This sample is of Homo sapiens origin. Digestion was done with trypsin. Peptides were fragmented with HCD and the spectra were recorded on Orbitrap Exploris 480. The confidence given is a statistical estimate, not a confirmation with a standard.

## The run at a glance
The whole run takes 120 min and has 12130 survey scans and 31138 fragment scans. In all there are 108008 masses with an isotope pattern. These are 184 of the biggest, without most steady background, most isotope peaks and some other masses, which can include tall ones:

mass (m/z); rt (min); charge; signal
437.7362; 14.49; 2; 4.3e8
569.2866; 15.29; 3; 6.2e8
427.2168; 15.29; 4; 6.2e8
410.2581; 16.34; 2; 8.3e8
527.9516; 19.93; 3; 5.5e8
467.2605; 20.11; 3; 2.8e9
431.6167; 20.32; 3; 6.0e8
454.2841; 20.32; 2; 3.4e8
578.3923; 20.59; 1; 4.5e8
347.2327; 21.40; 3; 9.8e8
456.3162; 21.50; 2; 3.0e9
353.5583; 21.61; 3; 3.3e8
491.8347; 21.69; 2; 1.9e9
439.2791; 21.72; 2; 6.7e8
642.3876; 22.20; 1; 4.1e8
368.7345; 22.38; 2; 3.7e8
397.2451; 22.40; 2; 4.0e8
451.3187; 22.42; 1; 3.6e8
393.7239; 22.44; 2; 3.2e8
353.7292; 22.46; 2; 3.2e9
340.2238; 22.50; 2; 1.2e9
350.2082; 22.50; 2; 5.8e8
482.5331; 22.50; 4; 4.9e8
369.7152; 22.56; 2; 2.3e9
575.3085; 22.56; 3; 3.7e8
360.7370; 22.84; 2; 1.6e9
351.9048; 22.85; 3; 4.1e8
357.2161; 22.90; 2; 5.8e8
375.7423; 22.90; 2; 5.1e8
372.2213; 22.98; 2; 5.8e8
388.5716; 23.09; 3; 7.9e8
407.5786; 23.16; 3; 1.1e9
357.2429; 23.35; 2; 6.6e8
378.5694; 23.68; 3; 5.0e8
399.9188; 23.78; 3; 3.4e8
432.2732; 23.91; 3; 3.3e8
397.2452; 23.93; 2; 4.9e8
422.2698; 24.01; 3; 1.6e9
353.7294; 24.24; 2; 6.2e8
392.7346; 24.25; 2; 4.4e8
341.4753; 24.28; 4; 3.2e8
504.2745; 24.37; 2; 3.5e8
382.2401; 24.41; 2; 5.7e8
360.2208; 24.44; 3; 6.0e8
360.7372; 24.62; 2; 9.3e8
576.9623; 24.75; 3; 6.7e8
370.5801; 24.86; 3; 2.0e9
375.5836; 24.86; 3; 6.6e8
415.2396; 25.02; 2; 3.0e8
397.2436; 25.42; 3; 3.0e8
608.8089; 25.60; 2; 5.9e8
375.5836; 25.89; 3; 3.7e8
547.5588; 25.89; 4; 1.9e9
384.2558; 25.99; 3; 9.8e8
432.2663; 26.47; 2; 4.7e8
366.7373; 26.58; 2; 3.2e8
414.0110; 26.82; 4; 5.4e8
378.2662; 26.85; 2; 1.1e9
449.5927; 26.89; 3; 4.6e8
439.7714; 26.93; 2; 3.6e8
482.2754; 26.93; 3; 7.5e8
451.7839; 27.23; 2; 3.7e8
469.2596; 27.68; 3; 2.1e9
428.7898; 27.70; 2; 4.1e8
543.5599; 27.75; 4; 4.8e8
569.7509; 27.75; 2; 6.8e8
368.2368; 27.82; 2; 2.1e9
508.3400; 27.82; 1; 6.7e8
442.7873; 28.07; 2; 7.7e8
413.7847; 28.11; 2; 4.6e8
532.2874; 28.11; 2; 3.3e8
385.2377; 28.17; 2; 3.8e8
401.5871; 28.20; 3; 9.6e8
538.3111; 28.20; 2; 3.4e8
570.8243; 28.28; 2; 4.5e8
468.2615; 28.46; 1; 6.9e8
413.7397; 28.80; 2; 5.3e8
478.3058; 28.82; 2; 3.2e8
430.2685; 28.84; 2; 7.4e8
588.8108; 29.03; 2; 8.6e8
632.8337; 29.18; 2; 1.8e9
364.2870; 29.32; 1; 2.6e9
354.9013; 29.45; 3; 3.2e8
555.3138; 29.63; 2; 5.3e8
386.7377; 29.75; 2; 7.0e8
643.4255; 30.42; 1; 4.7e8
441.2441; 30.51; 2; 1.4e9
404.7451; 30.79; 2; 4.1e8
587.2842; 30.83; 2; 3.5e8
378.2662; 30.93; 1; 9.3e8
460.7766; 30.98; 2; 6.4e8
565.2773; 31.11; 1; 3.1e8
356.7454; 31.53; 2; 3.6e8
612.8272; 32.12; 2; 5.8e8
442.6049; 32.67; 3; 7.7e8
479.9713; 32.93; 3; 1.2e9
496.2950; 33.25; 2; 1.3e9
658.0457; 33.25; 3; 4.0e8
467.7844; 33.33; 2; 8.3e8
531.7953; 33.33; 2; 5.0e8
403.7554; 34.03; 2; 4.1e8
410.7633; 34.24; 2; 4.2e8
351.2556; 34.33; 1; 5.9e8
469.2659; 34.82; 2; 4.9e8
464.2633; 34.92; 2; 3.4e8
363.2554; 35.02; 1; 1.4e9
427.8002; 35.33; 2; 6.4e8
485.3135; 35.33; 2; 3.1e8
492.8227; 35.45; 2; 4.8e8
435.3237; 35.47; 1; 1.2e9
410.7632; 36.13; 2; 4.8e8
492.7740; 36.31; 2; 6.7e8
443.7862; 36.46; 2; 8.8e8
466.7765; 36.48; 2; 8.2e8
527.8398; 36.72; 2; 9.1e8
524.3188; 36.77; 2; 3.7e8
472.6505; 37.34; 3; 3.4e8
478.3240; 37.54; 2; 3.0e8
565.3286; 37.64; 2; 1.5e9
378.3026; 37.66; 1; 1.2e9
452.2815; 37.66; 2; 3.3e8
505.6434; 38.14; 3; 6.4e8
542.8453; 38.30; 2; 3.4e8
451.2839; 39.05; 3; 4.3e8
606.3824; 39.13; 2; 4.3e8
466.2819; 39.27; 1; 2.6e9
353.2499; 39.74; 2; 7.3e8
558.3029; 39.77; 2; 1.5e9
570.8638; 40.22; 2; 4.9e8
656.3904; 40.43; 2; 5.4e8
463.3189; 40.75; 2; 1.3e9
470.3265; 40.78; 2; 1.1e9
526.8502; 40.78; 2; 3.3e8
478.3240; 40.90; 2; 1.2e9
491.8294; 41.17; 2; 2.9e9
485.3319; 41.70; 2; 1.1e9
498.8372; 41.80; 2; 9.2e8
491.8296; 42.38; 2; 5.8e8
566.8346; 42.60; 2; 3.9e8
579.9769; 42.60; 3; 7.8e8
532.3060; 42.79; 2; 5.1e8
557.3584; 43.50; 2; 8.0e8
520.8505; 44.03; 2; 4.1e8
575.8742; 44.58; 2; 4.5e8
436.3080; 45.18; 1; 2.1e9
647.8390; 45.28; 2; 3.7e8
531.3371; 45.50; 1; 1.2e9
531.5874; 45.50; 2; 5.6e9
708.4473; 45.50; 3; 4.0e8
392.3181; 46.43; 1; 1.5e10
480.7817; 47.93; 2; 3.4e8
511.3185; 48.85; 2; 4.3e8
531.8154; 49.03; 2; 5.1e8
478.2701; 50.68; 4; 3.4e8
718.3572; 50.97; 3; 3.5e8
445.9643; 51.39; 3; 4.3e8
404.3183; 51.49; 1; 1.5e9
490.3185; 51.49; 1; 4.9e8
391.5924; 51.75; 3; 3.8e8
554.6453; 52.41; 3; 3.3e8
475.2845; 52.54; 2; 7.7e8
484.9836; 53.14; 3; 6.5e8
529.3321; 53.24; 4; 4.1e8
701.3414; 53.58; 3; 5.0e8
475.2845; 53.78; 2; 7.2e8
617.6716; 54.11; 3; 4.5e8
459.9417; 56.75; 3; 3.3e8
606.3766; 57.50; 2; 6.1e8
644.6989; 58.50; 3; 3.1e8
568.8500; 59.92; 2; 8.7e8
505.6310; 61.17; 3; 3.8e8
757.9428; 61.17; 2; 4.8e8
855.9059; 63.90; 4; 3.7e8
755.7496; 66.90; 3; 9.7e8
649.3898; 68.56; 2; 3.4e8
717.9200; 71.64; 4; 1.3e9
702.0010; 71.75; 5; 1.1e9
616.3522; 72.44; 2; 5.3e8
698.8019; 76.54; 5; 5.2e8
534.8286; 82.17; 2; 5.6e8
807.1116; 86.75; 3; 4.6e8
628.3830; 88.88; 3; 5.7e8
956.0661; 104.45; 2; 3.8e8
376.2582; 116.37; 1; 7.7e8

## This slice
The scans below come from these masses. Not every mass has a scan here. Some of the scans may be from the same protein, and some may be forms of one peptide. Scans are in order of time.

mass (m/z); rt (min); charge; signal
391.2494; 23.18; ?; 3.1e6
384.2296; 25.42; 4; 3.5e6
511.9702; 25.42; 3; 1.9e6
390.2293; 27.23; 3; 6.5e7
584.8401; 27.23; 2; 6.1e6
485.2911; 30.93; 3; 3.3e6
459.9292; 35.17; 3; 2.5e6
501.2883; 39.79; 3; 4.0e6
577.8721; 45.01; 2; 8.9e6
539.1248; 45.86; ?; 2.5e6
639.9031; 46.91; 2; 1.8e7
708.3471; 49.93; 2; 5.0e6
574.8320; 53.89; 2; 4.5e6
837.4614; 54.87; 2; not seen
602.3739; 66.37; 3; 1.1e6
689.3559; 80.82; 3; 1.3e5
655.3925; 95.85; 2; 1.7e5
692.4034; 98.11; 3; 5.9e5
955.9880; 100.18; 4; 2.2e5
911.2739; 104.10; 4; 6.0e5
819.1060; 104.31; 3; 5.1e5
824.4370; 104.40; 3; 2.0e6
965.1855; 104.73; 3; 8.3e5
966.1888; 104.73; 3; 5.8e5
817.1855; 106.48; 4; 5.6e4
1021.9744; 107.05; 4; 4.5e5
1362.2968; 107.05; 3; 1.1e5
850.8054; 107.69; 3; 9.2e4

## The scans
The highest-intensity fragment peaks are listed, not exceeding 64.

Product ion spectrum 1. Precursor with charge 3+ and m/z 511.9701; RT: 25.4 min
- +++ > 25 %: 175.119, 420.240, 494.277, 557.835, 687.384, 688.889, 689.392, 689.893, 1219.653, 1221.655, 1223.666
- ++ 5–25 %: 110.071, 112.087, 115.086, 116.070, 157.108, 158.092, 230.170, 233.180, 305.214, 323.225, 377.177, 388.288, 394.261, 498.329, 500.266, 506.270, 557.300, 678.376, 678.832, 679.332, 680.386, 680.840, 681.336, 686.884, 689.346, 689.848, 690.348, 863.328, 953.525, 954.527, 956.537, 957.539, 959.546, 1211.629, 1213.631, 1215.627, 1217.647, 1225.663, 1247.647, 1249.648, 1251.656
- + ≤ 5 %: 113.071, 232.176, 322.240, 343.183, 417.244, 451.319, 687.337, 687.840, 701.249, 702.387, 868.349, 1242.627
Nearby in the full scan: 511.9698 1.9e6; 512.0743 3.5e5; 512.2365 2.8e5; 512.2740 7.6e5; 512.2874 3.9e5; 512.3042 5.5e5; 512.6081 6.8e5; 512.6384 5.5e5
What each peak is:
175.119,y1
417.244,y3
557.835,y6++
420.240,b1
557.300,b2
343.183,b3++
157.108,y1-H2O
158.092,y1-NH3
110.071,H immonium
112.087,R-NH3 immonium
305.214,intact tag
Peptide candidates: {"[TMTpro]-DHQK[TMTpro]LER": "good, 95%"}

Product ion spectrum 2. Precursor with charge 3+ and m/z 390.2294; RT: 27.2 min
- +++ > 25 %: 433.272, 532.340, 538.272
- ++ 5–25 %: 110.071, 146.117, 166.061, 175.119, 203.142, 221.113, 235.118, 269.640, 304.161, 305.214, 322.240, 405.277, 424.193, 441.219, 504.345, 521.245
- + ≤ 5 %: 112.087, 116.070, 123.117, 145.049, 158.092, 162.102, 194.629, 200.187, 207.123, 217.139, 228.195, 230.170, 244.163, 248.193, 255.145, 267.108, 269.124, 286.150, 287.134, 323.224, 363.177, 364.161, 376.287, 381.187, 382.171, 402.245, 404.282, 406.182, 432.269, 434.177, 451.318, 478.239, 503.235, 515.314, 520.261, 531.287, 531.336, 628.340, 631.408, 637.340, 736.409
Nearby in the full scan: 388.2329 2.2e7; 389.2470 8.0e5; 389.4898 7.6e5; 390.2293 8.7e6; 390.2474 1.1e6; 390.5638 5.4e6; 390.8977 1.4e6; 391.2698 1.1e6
What each peak is:
175.119,y1
304.161,y2
441.219,y3
221.113,y3++
538.272,y4
269.640,y4++
637.340,y5
736.409,y6
433.272,b1
532.340,b2
631.408,b3
158.092,y1-NH3
286.150,y2-H2O
287.134,y2-NH3
424.193,y3-NH3
520.261,y4-H2O
521.245,y4-NH3
515.314,b2-NH3
405.277,a1
504.345,a2
207.123,int(PH-CO)
235.118,int(PH)
267.108,int(HE)
364.161,int(PHE)
110.071,H immonium
112.087,R-NH3 immonium
305.214,intact tag
Peptide candidates: {"[TMTpro]-QVVPHER": "firm, 99%"}

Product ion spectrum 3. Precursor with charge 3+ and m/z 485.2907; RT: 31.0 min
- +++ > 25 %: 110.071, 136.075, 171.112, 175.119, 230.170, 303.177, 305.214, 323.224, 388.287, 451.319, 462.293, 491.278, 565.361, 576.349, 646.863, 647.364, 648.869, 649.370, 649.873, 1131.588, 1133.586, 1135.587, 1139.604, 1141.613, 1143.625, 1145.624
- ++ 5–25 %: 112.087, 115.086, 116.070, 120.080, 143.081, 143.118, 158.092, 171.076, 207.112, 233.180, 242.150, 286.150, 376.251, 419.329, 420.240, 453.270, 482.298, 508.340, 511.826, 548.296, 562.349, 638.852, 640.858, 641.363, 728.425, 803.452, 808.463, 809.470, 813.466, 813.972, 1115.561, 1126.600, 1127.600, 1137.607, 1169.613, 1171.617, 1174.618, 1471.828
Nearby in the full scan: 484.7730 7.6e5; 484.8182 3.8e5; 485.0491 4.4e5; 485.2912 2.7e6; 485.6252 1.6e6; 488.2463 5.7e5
What each peak is:
175.119,y1
303.177,y2
482.298,y5++
376.251,b1
491.278,b2
462.293,b3++
511.826,b4++
576.349,b5++
158.092,y1-NH3
286.150,y2-NH3
112.087,R-NH3 immonium
305.214,intact tag
Peptide candidates: {"[TMTpro]-ADK[TMTpro]VEQR": "firm, 99%"}

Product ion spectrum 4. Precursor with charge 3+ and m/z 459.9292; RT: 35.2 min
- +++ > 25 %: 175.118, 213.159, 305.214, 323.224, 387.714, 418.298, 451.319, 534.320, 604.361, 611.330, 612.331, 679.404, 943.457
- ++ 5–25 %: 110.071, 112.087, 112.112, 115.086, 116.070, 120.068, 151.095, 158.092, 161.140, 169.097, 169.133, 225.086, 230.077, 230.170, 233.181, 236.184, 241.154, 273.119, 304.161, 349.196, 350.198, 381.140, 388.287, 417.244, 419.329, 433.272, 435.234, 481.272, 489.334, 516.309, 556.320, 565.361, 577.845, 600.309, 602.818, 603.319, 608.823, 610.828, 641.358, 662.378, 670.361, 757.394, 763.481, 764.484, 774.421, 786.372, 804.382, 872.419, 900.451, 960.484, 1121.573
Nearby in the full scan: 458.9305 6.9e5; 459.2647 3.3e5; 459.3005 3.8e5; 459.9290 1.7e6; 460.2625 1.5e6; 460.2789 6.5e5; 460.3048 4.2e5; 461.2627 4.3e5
What each peak is:
175.118,y1
304.161,y2
417.244,y3
774.421,y6
387.714,y6++
960.484,y8
418.298,b1
489.334,b2
604.361,b3
481.272,b6++
158.092,y1-NH3
556.320,y4-NH3
670.361,y5-NH3
757.394,y6-NH3
872.419,y7-NH3
943.457,y8-NH3
112.087,R-NH3 immonium
305.214,intact tag
Peptide candidates: {"[TMTpro]-IADSNRLER": "firm, 99%"}

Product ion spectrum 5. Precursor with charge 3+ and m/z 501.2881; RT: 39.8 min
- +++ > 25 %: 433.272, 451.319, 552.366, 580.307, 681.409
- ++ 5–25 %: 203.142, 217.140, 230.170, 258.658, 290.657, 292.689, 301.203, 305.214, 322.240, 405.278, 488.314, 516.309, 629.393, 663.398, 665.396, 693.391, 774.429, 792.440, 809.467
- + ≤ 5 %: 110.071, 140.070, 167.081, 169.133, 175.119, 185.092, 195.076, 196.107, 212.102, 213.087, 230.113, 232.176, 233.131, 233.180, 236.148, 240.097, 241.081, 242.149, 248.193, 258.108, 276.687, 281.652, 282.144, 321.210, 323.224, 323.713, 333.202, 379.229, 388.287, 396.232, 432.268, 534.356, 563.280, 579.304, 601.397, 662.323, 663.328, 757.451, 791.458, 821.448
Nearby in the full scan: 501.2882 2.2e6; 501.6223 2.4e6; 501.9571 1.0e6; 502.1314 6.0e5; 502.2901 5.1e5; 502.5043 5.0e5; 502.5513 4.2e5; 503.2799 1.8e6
What each peak is:
451.319,y1
552.366,y2
276.687,y2++
681.409,y3
809.467,y4
433.272,b1
580.307,b2
693.391,b3
821.448,b4
534.356,y2-H2O
663.398,y3-H2O
791.458,y4-H2O
792.440,y4-NH3
396.232,y4-H2O++
516.309,b2-CH4SO
563.280,b2-NH3
629.393,b3-CH4SO
757.451,b4-CH4SO
405.278,a1
665.396,a3
230.113,int(QE-CO)
240.097,int(QE-H2O)
242.149,int(IQ)
258.108,int(QE)
305.214,intact tag
Peptide candidates: {"[TMTpro]-QM[Oxidation]IQETK[TMTpro]": "firm, 99%"}

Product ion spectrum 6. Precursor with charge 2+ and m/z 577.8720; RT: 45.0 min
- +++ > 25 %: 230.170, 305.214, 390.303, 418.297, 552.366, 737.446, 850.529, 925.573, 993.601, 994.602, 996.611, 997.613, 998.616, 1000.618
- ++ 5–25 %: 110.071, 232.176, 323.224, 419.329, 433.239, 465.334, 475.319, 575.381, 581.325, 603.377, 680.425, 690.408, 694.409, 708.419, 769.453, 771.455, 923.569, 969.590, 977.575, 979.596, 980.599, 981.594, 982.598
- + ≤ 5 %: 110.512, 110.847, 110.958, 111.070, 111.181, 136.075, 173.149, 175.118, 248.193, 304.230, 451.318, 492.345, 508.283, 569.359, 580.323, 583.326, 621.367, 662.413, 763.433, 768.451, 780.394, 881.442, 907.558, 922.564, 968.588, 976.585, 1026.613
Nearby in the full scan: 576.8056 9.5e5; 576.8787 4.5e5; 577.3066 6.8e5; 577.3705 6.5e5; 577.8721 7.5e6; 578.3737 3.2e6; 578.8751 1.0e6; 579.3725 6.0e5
What each peak is: -
Peptide candidates: no confident match

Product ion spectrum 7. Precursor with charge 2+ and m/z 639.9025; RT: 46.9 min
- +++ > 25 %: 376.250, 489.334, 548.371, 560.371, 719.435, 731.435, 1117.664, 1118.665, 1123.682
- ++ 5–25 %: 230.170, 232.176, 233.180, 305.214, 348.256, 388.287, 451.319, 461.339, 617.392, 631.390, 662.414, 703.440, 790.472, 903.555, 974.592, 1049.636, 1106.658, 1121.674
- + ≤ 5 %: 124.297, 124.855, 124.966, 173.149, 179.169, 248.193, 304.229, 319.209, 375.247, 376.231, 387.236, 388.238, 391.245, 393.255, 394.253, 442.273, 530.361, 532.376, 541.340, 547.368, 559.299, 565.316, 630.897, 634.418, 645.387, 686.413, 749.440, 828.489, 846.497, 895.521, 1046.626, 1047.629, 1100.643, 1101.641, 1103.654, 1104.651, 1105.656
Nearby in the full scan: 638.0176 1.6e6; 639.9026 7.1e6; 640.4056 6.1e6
What each peak is:
451.319,y1
548.371,y2
662.414,y3
719.435,y4
790.472,y5
903.555,y6
376.250,b1
489.334,b2
560.371,b3
617.392,b4
731.435,b5
828.489,b6
530.361,y2-H2O
645.387,y3-NH3
348.256,a1
461.339,a2
532.376,a3
703.440,a5
630.897,p-H2O++
631.390,p-NH3++
305.214,intact tag
Peptide candidates: {"[TMTpro]-ALAGNPK[TMTpro]": "firm, 99%"}

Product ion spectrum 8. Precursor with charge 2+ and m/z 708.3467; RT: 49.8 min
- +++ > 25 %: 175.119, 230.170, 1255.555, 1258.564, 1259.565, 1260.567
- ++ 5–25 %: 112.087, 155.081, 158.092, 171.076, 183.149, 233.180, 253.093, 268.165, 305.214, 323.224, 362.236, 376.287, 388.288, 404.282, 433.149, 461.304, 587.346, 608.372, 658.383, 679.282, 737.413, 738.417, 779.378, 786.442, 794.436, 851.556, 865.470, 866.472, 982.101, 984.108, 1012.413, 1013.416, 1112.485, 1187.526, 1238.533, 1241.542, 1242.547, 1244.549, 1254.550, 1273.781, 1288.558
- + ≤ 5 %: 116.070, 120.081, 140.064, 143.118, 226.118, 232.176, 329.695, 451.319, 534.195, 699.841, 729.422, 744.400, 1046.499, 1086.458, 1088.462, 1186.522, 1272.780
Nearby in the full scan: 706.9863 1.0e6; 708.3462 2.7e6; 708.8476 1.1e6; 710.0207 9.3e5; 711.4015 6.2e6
What each peak is:
175.119,y1
679.282,y6
1012.413,y9
404.282,b1
461.304,b2
608.372,b3
737.413,b4
794.436,b5
865.470,b6
158.092,y1-NH3
433.149,y3-NH3
534.195,y4-NH3
376.287,a1
699.841,p-NH3++
112.087,R-NH3 immonium
120.081,F immonium
305.214,intact tag
866.472,b6 isotope
Peptide candidates: {"[TMTpro]-VGFEGATC[Carbamidomethyl]DR": "firm, 99%"}

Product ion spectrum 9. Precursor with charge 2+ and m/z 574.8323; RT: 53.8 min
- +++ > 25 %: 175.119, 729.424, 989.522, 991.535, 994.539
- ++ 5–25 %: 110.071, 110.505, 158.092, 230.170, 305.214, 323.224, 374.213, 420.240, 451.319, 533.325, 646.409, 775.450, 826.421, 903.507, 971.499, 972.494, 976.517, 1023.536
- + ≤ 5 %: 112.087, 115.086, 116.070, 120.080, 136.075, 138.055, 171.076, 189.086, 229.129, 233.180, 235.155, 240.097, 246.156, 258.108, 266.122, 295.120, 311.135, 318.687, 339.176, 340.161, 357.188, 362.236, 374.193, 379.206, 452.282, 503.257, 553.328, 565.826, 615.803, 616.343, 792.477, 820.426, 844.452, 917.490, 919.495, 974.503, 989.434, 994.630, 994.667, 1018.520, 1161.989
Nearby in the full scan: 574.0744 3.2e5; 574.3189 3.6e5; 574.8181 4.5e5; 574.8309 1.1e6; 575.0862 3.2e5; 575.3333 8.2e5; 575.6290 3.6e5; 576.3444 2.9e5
What each peak is:
175.119,y1
246.156,y2
374.213,y3
503.257,y4
616.343,y5
729.424,y6
420.240,b1
533.325,b2
646.409,b3
775.450,b4
903.507,b5
158.092,y1-NH3
229.129,y2-NH3
357.188,y3-NH3
565.826,p-H2O++
112.087,R-NH3 immonium
305.214,intact tag
Peptide candidates: {"[TMTpro]-DILEQAR": "firm, 99%"}

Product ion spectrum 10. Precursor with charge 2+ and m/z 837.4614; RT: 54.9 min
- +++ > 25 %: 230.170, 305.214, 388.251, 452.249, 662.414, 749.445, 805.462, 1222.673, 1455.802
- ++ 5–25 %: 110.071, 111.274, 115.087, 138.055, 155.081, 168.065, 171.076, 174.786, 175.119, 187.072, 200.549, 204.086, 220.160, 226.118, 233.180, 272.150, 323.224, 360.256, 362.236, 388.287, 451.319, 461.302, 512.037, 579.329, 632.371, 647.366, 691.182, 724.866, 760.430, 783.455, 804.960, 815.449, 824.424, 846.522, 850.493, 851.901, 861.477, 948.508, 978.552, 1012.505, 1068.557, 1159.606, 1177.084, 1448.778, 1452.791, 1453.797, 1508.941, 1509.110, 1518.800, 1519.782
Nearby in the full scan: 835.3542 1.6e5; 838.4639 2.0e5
What each peak is:
451.319,y1
662.414,y4
749.445,y5
850.493,y6
978.552,y7
1222.673,y9
452.249,b1
824.424,b4
1012.505,b6
632.371,b3-CH4SO
760.430,b4-CH4SO
861.477,b5-CH4SO
948.508,b6-CH4SO
1159.606,b9-CH4SO
805.462,p-CH4SO++
305.214,intact tag
Peptide candidates: {"[TMTpro]-M[Oxidation]PFQTSPGGK[TMTpro]": "firm, 99%"}

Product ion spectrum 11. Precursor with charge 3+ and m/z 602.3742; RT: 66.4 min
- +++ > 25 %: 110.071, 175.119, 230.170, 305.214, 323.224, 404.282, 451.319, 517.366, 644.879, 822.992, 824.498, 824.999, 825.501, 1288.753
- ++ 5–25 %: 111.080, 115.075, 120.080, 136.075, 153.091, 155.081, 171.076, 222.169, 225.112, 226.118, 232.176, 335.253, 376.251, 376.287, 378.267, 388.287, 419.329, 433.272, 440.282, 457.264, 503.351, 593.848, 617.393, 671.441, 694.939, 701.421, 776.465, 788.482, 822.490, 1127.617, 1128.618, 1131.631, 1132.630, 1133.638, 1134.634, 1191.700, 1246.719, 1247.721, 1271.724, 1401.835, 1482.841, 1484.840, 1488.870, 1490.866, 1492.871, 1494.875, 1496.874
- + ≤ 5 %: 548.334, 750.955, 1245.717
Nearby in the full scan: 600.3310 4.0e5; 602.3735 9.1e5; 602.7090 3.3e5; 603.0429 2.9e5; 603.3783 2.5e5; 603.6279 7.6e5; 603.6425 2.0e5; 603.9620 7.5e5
What each peak is:
175.119,y1
1191.700,y8
1288.753,y9
644.879,y9++
1401.835,y10
701.421,y10++
404.282,b1
517.366,b2
671.441,b4
694.939,b8++
1271.724,y9-NH3
376.287,a1
226.118,int(PGA)
305.214,intact tag
Peptide candidates: {"[TMTpro]-VIPGAAE[Methyl]K[TMTpro]IER": "fair, 75%", "[TMTpro]-VIPGAAEK[TMTpro]IE[Methyl]R": "speculative, 10%", "none of these": "speculative, 15%"}

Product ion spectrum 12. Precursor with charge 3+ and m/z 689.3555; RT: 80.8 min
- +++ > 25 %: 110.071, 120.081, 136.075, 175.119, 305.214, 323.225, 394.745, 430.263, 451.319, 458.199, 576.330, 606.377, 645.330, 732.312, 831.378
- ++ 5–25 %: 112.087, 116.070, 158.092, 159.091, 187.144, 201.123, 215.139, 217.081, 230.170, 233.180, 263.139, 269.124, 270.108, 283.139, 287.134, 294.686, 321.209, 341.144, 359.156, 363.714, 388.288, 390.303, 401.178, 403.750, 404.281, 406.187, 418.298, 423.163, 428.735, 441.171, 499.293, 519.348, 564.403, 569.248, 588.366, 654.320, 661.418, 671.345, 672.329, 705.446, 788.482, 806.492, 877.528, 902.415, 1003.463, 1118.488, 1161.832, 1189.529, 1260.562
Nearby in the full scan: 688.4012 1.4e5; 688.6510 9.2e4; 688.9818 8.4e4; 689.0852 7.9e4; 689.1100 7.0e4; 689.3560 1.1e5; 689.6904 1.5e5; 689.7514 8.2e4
What each peak is: -
Peptide candidates: unidentified

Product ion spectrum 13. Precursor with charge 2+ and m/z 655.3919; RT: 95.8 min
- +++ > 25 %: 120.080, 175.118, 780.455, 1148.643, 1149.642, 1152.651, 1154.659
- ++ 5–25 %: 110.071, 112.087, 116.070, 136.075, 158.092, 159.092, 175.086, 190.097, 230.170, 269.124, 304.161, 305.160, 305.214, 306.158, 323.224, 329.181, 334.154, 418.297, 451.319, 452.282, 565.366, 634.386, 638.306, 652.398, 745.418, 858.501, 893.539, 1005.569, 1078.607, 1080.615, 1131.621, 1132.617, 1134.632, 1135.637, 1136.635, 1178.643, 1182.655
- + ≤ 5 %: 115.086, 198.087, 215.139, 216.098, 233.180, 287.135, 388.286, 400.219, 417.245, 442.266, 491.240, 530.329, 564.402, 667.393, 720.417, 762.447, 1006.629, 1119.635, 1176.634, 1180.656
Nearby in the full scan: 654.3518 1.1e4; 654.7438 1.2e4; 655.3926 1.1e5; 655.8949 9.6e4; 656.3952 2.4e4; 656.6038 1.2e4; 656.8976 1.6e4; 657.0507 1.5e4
What each peak is:
175.118,y1
304.161,y2
417.245,y3
530.329,y4
745.418,y6
858.501,y7
452.282,b1
565.366,b2
652.398,b3
780.455,b4
893.539,b5
1006.629,b6
158.092,y1-NH3
287.135,y2-NH3
400.219,y3-NH3
634.386,b3-H2O
762.447,b4-H2O
329.181,int(LSQ)
442.266,int(LSQL)
112.087,R-NH3 immonium
120.080,F immonium
305.214,intact tag
Peptide candidates: {"[TMTpro]-FLSQLLER": "firm, 99%"}

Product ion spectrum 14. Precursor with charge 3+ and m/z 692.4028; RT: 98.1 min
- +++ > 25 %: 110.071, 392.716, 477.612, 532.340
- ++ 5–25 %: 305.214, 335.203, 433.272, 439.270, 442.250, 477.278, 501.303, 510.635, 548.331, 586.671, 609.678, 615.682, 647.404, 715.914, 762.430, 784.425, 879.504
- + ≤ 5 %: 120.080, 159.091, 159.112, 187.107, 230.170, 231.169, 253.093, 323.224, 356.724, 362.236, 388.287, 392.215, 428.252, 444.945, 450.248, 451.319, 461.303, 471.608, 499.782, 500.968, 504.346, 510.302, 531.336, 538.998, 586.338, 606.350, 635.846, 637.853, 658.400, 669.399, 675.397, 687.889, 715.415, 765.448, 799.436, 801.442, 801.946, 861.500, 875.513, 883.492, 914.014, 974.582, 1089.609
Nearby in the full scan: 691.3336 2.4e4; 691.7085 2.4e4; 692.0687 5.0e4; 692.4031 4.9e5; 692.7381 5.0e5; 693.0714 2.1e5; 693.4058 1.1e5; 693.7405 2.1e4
What each peak is:
231.169,y2
362.236,b1
433.272,b2
532.340,b3
669.399,b4
335.203,b4++
784.425,b5
392.716,b5++
883.492,b6
442.250,b6++
658.400,b7++
715.914,b8++
765.448,b9++
879.504,b11++
914.014,b12-H2O++
504.346,a3
647.404,int(DVK[TMTpro])
762.430,int(DVK[TMTpro]D)
110.071,H immonium
305.214,intact tag
Peptide candidates: {"[TMTpro]-GAVHDVK[TMTpro]DVLDSVL": "firm, 99%"}

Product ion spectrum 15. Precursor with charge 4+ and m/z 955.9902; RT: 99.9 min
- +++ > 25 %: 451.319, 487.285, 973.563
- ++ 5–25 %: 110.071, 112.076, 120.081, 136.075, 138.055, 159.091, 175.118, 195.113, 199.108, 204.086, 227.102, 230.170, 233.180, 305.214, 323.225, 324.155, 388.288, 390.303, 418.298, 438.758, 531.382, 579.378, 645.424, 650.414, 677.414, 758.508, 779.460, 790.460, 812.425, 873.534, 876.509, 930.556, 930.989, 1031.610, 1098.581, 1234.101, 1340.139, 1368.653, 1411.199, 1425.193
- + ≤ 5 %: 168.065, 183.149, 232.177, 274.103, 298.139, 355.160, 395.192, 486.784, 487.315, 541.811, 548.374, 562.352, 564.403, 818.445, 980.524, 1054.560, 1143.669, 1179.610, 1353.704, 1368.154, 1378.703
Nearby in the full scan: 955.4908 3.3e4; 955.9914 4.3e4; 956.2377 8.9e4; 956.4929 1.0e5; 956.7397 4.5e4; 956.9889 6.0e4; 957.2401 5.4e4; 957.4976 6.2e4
What each peak is:
451.319,y1
579.378,y2
650.414,y3
779.460,y4
876.509,y5
438.758,y5++
973.563,y6
487.285,y6++
1143.669,y8
930.989,y14++
980.524,y15++
418.298,b1
531.382,b2
645.424,b3
758.508,b4
873.534,b5
930.556,b6
1031.610,b7
1368.154,b22++
562.352,y2-NH3
390.303,a1
195.113,int(PP)
199.108,int(PE-CO)
227.102,int(PE)
274.103,int(DGT)
298.139,int(PEA)
324.155,int(PPE)
395.192,int(PPEA)
120.081,F immonium
136.075,Y immonium
305.214,intact tag
1368.653,b22++ isotope
Peptide candidates: {"[TMTpro]-LLNLDGTC[Carbamidomethyl]ADSYSFVFSRDPN[Deamidated]GLPPEAQK[TMTpro]": "good, 85%", "none of these": "speculative, 15%"}

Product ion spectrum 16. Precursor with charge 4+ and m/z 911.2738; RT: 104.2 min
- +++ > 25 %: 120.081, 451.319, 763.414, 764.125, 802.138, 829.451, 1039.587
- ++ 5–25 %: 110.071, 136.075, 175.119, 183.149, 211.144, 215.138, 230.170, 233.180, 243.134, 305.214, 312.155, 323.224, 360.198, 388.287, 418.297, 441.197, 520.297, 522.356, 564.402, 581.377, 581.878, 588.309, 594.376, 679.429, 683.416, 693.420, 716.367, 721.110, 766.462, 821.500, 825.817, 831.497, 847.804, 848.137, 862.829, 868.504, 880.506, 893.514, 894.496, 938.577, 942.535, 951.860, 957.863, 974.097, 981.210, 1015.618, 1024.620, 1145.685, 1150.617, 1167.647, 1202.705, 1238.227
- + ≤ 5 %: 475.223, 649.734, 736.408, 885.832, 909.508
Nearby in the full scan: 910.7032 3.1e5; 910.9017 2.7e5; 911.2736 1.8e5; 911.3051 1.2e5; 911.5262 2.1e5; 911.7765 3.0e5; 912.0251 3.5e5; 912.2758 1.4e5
What each peak is:
175.119,y1
360.198,y3
475.223,y4
588.309,y5
716.367,y6
829.451,y7
942.535,y8
1039.587,y9
520.297,y9++
1167.647,y10
763.414,b4
938.577,b11++
974.097,b12++
649.734,b12+++
1024.620,b13++
683.416,b13+++
721.110,b14+++
1145.685,b15++
764.125,b15+++
1202.705,b16++
802.138,b16+++
1238.227,b17++
825.817,b17+++
868.504,b18+++
1150.617,y10-NH3
1015.618,b13-H2O++
183.149,int(PI-CO)
211.144,int(PI)
215.138,int(TI)
243.134,int(IE)
305.214,intact tag
Peptide candidates: {"[TMTpro]-TIEDLRNK[TMTpro]IIAATIENAQPILQIDNAR": "firm, 98%"}

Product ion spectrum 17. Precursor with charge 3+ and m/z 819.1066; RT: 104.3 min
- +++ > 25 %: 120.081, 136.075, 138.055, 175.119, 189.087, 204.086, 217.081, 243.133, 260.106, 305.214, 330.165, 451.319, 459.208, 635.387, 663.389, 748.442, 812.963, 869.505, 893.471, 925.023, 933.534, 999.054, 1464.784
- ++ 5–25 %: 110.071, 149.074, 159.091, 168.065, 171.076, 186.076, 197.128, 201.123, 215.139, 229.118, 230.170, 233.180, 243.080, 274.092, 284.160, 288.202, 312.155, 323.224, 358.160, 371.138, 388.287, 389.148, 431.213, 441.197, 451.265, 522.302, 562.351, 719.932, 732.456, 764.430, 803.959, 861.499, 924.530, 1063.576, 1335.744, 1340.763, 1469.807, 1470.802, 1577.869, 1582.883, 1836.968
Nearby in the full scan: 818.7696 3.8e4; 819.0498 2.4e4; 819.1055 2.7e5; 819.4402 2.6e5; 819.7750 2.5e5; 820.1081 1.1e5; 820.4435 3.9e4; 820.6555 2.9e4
What each peak is:
175.119,y1
288.202,y2
451.265,y3
522.302,y4
635.387,y5
764.430,y6
893.471,y7
663.389,y8++
719.932,y9++
748.442,y10++
812.963,y11++
869.505,y12++
933.534,y13++
999.054,y14++
1063.576,y15++
217.081,b2
330.165,b3
459.208,b4
803.959,y11-H2O++
924.530,y13-H2O++
925.023,y13-NH3++
312.155,b3-H2O
441.197,b4-H2O
189.087,a2
431.213,a4
201.123,int(DL-CO)
215.139,int(LE-CO)
229.118,int(DL)
243.133,int(LE)
260.106,int(MQ)
358.160,int(DLE)
371.138,int(EMQ-H2O)
389.148,int(EMQ)
562.351,int(K[TMTpro]E)
732.456,int(EGLK[TMTpro])
136.075,Y immonium
305.214,intact tag
Peptide candidates: {"TDLEMQIEGLK[TMTpro]EELAYLR": "firm, 99%"}

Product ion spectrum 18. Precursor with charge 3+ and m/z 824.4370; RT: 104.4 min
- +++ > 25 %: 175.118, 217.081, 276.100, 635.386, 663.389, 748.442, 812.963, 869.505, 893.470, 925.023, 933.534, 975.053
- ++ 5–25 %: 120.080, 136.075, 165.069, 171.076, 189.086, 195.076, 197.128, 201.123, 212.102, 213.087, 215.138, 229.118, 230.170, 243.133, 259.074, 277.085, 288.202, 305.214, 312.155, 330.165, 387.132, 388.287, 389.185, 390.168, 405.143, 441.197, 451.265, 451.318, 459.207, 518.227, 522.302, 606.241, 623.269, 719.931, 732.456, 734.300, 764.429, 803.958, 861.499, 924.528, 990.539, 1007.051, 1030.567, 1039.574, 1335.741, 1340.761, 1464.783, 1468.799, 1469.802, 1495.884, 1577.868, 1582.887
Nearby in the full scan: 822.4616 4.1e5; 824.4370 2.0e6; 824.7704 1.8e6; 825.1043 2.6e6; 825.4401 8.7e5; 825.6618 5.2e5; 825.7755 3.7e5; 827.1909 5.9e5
Against scan 17, the neutral mass is about 15.99 Da heavier. Recurring here: that scan's y6, y7, y8++, y9++, y10++, y11++, y12++ and y13++. Shifted by that mass, divided by the ion's charge: that scan's y14++ to 1007.051.
What each peak is:
175.118,y1
288.202,y2
451.265,y3
522.302,y4
635.386,y5
764.429,y6
893.470,y7
663.389,y8++
719.931,y9++
1495.884,y10
748.442,y10++
812.963,y11++
869.505,y12++
933.534,y13++
1007.051,y14++
217.081,b2
330.165,b3
459.207,b4
606.241,b5
734.300,b6
803.958,y11-H2O++
924.528,y13-H2O++
925.023,y13-NH3++
975.053,y14-CH4SO++
312.155,b3-H2O
441.197,b4-H2O
189.086,a2
201.123,int(DL-CO)
215.138,int(LE-CO)
229.118,int(DL)
243.133,int(LE)
259.074,int(EM[Oxidation]-H2O)
276.100,int(M[Oxidation]Q)
277.085,int(EM[Oxidation])
387.132,int(EM[Oxidation]Q-H2O)
389.185,int(M[Oxidation]QI)
390.168,int(LEM[Oxidation])
405.143,int(EM[Oxidation]Q)
518.227,int(LEM[Oxidation]Q)
732.456,int(EGLK[TMTpro])
136.075,Y immonium
305.214,intact tag
Peptide candidates: {"TDLEM[Oxidation]QIEGLK[TMTpro]EELAYLR": "firm, 99%"}

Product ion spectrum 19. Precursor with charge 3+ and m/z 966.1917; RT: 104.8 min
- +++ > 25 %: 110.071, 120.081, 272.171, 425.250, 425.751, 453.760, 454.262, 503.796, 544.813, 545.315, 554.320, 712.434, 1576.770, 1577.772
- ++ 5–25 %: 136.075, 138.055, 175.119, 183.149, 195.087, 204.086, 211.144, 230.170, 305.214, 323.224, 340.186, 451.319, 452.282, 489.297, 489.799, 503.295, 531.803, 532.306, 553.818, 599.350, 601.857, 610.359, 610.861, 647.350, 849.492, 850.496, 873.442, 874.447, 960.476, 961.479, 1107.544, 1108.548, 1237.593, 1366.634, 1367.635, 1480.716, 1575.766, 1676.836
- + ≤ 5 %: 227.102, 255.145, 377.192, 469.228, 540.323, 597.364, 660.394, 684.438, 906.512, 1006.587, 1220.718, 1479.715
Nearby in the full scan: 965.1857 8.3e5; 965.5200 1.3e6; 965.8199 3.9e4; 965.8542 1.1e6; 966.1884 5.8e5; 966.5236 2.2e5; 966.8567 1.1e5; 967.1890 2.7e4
What each peak is:
175.119,y1
272.171,y2
647.350,y5
873.442,y7
960.476,y8
1107.544,y9
1575.766,y13
452.282,b1
599.350,b2
712.434,b3
849.492,b4
425.250,b4++
906.512,b5
453.760,b5++
503.295,b6++
553.818,b7++
610.359,b8++
255.145,y2-NH3
544.813,b7-H2O++
684.438,a3
183.149,int(PI-CO)
195.087,int(HG)
211.144,int(PI)
227.102,int(PE)
340.186,int(PIE)
469.228,int(PIEE)
110.071,H immonium
120.081,F immonium
305.214,intact tag
425.751,b4++ isotope
454.262,b5++ isotope
503.796,b6++ isotope
545.315,b7-H2O++ isotope
554.320,b7++ isotope
610.861,b8++ isotope
850.496,b4 isotope
874.447,y7 isotope
961.479,y8 isotope
1108.548,y9 isotope
1576.770,y13 isotope
1577.772,y13 2nd isotope
Peptide candidates: {"[TMTpro]-FFLHGVTLVPIEEFSPEFVEPR picked at isotope +3": "firm, 99%"}

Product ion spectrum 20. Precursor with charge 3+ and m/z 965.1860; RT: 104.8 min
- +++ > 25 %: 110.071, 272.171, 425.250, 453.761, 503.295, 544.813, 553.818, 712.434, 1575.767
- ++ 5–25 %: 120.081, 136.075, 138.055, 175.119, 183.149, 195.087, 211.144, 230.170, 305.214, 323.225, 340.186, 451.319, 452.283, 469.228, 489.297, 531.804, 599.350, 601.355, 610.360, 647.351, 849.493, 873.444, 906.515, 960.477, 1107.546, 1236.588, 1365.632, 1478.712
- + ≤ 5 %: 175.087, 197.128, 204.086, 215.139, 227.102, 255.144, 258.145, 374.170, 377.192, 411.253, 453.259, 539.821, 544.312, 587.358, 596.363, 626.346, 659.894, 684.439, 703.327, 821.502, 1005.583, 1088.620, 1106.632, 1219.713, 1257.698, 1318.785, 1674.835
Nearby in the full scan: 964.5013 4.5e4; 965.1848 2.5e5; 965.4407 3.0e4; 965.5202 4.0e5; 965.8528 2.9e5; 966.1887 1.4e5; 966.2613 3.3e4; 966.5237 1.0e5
What each peak is:
175.119,y1
272.171,y2
647.351,y5
873.444,y7
960.477,y8
1107.546,y9
1236.588,y10
1365.632,y11
1478.712,y12
1575.767,y13
1674.835,y14
452.283,b1
599.350,b2
712.434,b3
849.493,b4
425.250,b4++
906.515,b5
453.761,b5++
1005.583,b6
503.295,b6++
1106.632,b7
553.818,b7++
1219.713,b8
610.360,b8++
1318.785,b9
659.894,b9++
255.144,y2-NH3
1088.620,b7-H2O
544.813,b7-H2O++
601.355,b8-H2O++
684.439,a3
821.502,a4
183.149,int(PI-CO)
195.087,int(HG)
197.128,int(VP)
211.144,int(PI)
215.139,int(TL)
227.102,int(PE)
258.145,int(GVT)
340.186,int(PIE)
374.170,int(PEF)
469.228,int(PIEE)
703.327,int(PIEEFS)
110.071,H immonium
120.081,F immonium
305.214,intact tag
Peptide candidates: {"[TMTpro]-FFLHGVTLVPIEEFSPEFVEPR": "firm, 99%"}

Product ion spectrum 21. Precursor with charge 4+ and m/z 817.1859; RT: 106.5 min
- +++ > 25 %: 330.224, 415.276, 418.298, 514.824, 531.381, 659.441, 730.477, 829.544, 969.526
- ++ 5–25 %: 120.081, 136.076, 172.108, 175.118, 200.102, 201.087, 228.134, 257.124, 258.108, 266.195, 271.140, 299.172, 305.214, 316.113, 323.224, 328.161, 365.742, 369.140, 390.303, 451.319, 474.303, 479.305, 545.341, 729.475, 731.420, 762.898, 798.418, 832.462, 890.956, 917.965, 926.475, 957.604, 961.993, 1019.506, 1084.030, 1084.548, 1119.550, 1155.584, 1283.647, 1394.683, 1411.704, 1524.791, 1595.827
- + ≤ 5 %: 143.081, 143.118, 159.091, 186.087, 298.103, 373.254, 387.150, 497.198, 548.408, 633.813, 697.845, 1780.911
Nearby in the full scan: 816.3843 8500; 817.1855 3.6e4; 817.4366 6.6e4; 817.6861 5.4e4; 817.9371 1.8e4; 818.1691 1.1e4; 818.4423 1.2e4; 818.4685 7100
What each peak is:
175.118,y1
373.254,y3
474.303,y4
545.341,y5
731.420,y6
832.462,y7
969.526,y8
1084.548,y9
1155.584,y10
1283.647,y11
1411.704,y12
1524.791,y13
762.898,y13++
1595.827,y14
798.418,y14++
1780.911,y16
890.956,y16++
926.475,y17++
961.993,y18++
1019.506,y19++
1084.030,y20++
1119.550,y21++
418.298,b1
531.381,b2
659.441,b3
730.477,b4
829.544,b5
957.604,b6
633.813,y11-NH3++
1394.683,y12-NH3
697.845,y12-NH3++
917.965,y17-NH3++
390.303,a1
143.081,int(AA)
172.108,int(QA-CO)
186.087,int(GQ)
200.102,int(QA)
201.087,int(AE)
228.134,int(VQ)
257.124,int(QQ)
258.108,int(DAA)
271.140,int(QAA)
298.103,int(AED-H2O)
299.172,int(QAV)
316.113,int(AED)
328.161,int(QQA)
387.150,int(AAED)
159.091,W immonium
305.214,intact tag
Peptide candidates: {"[TMTpro]-ILQAVQAAEDAAGQALQQADHTWATVVR": "firm, 99%"}

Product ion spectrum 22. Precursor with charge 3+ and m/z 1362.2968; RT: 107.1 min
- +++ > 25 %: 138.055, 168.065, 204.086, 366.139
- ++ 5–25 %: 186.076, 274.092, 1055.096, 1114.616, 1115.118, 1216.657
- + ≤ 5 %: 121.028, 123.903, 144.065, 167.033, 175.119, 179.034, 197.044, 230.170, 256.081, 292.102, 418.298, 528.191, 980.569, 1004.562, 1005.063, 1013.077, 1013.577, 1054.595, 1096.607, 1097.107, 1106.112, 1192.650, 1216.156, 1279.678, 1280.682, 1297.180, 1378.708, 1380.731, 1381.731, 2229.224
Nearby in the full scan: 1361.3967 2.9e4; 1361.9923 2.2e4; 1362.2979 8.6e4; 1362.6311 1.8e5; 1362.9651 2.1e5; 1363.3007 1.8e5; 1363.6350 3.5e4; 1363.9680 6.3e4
What each peak is:
175.119,y1
980.569,y7
1192.650,y9
1279.678,y10
1380.731,y11
418.298,b1
138.055,HexNAc fragment
144.065,HexNAc fragment
168.065,HexNAc-2H2O
186.076,HexNAc-H2O
204.086,HexNAc
274.092,NeuAc-H2O
292.102,NeuAc
366.139,HexHexNAc
528.191,Hex2HexNAc
1013.077,Y0++
1114.616,Y1++
1216.156,Y2++
1297.180,Y3++
1013.577,Y0++ isotope
1115.118,Y1++ isotope
1216.657,Y2++ isotope
1280.682,y10 isotope
1381.731,y11 isotope
Peptide candidates: {"[TMTpro]-LNLTSPDLFWLVFR plus an N-glycan near 2060 Da; its composition is open": "good, 90%"}

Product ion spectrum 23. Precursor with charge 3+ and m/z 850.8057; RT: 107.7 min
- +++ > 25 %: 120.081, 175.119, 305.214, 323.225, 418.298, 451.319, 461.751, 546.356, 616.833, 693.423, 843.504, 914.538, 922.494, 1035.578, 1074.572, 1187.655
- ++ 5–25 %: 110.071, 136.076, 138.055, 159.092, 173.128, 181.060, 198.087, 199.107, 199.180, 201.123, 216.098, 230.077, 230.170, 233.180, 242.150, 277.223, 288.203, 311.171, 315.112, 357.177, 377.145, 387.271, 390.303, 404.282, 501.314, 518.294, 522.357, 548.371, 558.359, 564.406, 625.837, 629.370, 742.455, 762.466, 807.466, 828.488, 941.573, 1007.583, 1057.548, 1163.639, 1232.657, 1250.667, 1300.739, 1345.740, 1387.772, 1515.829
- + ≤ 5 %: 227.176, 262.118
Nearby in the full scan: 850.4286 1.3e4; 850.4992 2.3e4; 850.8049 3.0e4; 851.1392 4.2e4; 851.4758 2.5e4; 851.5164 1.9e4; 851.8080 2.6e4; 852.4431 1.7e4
What each peak is:
175.119,y1
288.203,y2
387.271,y3
501.314,y4
629.370,y5
742.455,y6
843.504,y7
914.538,y8
1074.572,y9
1187.655,y10
1300.739,y11
1387.772,y12
1515.829,y13
418.298,b1
546.356,b2
693.423,b3
807.466,b4
922.494,b5
1035.578,b6
1163.639,b7
1250.667,b8
1057.548,y9-NH3
1232.657,b8-H2O
1345.740,b9-H2O
390.303,a1
1007.583,a6
173.128,int(SL-CO)
198.087,int(QS-H2O)
199.180,int(LL-CO)
201.123,int(SL)
216.098,int(QS)
227.176,int(LL)
230.077,int(ND)
242.150,int(LQ)
262.118,int(FN)
357.177,int(DLQ)
377.145,int(FND)
120.081,F immonium
305.214,intact tag
Peptide candidates: {"[TMTpro]-IQFNDLQSLLC[Carbamidomethyl]ATLQNVLR": "firm, 99%"}

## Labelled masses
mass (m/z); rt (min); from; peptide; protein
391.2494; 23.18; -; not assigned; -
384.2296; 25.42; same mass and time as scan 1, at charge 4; [TMTpro]-DHQK[TMTpro]LER; CAMK2D (or a close relative)
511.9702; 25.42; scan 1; [TMTpro]-DHQK[TMTpro]LER; CAMK2D (or a close relative)
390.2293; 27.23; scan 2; [TMTpro]-QVVPHER; LAMA5
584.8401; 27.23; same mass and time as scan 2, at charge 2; [TMTpro]-QVVPHER; LAMA5
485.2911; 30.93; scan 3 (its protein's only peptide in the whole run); [TMTpro]-ADK[TMTpro]VEQR; CCT7 (rests on one peptide)
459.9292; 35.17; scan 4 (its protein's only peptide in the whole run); [TMTpro]-IADSNRLER; CDC42BPB (rests on one peptide)
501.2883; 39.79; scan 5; [TMTpro]-QM[Oxidation]IQETK[TMTpro]; LAMA5
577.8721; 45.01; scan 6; not assigned; -
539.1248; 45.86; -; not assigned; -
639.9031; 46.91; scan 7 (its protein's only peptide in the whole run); [TMTpro]-ALAGNPK[TMTpro]; SH3BGRL3 (or a close relative) (rests on one peptide)
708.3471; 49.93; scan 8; [TMTpro]-VGFEGATC[Carbamidomethyl]DR; LAMA5
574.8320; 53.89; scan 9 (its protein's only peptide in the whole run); [TMTpro]-DILEQAR; HLA-DRB1 (rests on one peptide)
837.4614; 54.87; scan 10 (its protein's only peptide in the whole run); [TMTpro]-M[Oxidation]PFQTSPGGK[TMTpro]; MECP2 (rests on one peptide)
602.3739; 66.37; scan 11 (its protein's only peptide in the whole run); [TMTpro]-VIPGAAE[Methyl]K[TMTpro]IER (site uncertain); SEPTIN2 (rests on one peptide)
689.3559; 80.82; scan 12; not assigned; -
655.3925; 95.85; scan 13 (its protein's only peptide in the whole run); [TMTpro]-FLSQLLER; ARHGEF2 (rests on one peptide)
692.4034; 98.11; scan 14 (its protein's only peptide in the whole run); [TMTpro]-GAVHDVK[TMTpro]DVLDSVL; DCD, a contaminant (rests on one peptide)
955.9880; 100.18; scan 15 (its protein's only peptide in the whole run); [TMTpro]-LLNLDGTC[Carbamidomethyl]ADSYSFVFSRDPN[Deamidated]GLPPEAQK[TMTpro]; RBP4 (rests on one peptide)
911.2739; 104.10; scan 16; [TMTpro]-TIEDLRNK[TMTpro]IIAATIENAQPILQIDNAR; KRT16 (or a close relative), a contaminant
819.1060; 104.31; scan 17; TDLEMQIEGLK[TMTpro]EELAYLR; KRT16 (or a close relative), a contaminant
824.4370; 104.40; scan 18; TDLEM[Oxidation]QIEGLK[TMTpro]EELAYLR; KRT16 (or a close relative), a contaminant
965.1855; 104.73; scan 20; [TMTpro]-FFLHGVTLVPIEEFSPEFVEPR; LAMA5
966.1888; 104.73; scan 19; [TMTpro]-FFLHGVTLVPIEEFSPEFVEPR picked at isotope +3; LAMA5
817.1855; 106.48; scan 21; [TMTpro]-ILQAVQAAEDAAGQALQQADHTWATVVR; LAMA5
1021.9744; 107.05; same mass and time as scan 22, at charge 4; [TMTpro]-LNLTSPDLFWLVFR with an N-glycan of about 2060 Da, composition not settled; LAMA5
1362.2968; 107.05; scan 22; [TMTpro]-LNLTSPDLFWLVFR carrying about 2060 Da of N-glycan of unsettled composition; LAMA5
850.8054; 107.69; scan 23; [TMTpro]-IQFNDLQSLLC[Carbamidomethyl]ATLQNVLR; KPNB1

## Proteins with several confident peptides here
- Scans 2, 5, 8, 19, 20, 21 and 22: 6 peptides of Laminin subunit alpha-5 (LAMA5, O15230). These scans cover residues 564-573, 920-933, 1182-1203, 1661-1667, 2528-2555 and 2849-2855 of its 3695 residues.
- Scans 16, 17 and 18: 2 peptides of Keratin, type I cytoskeletal 16 (KRT16, P08779), a common contaminant. These scans cover residues 170-196 and 235-252 of its 473 residues.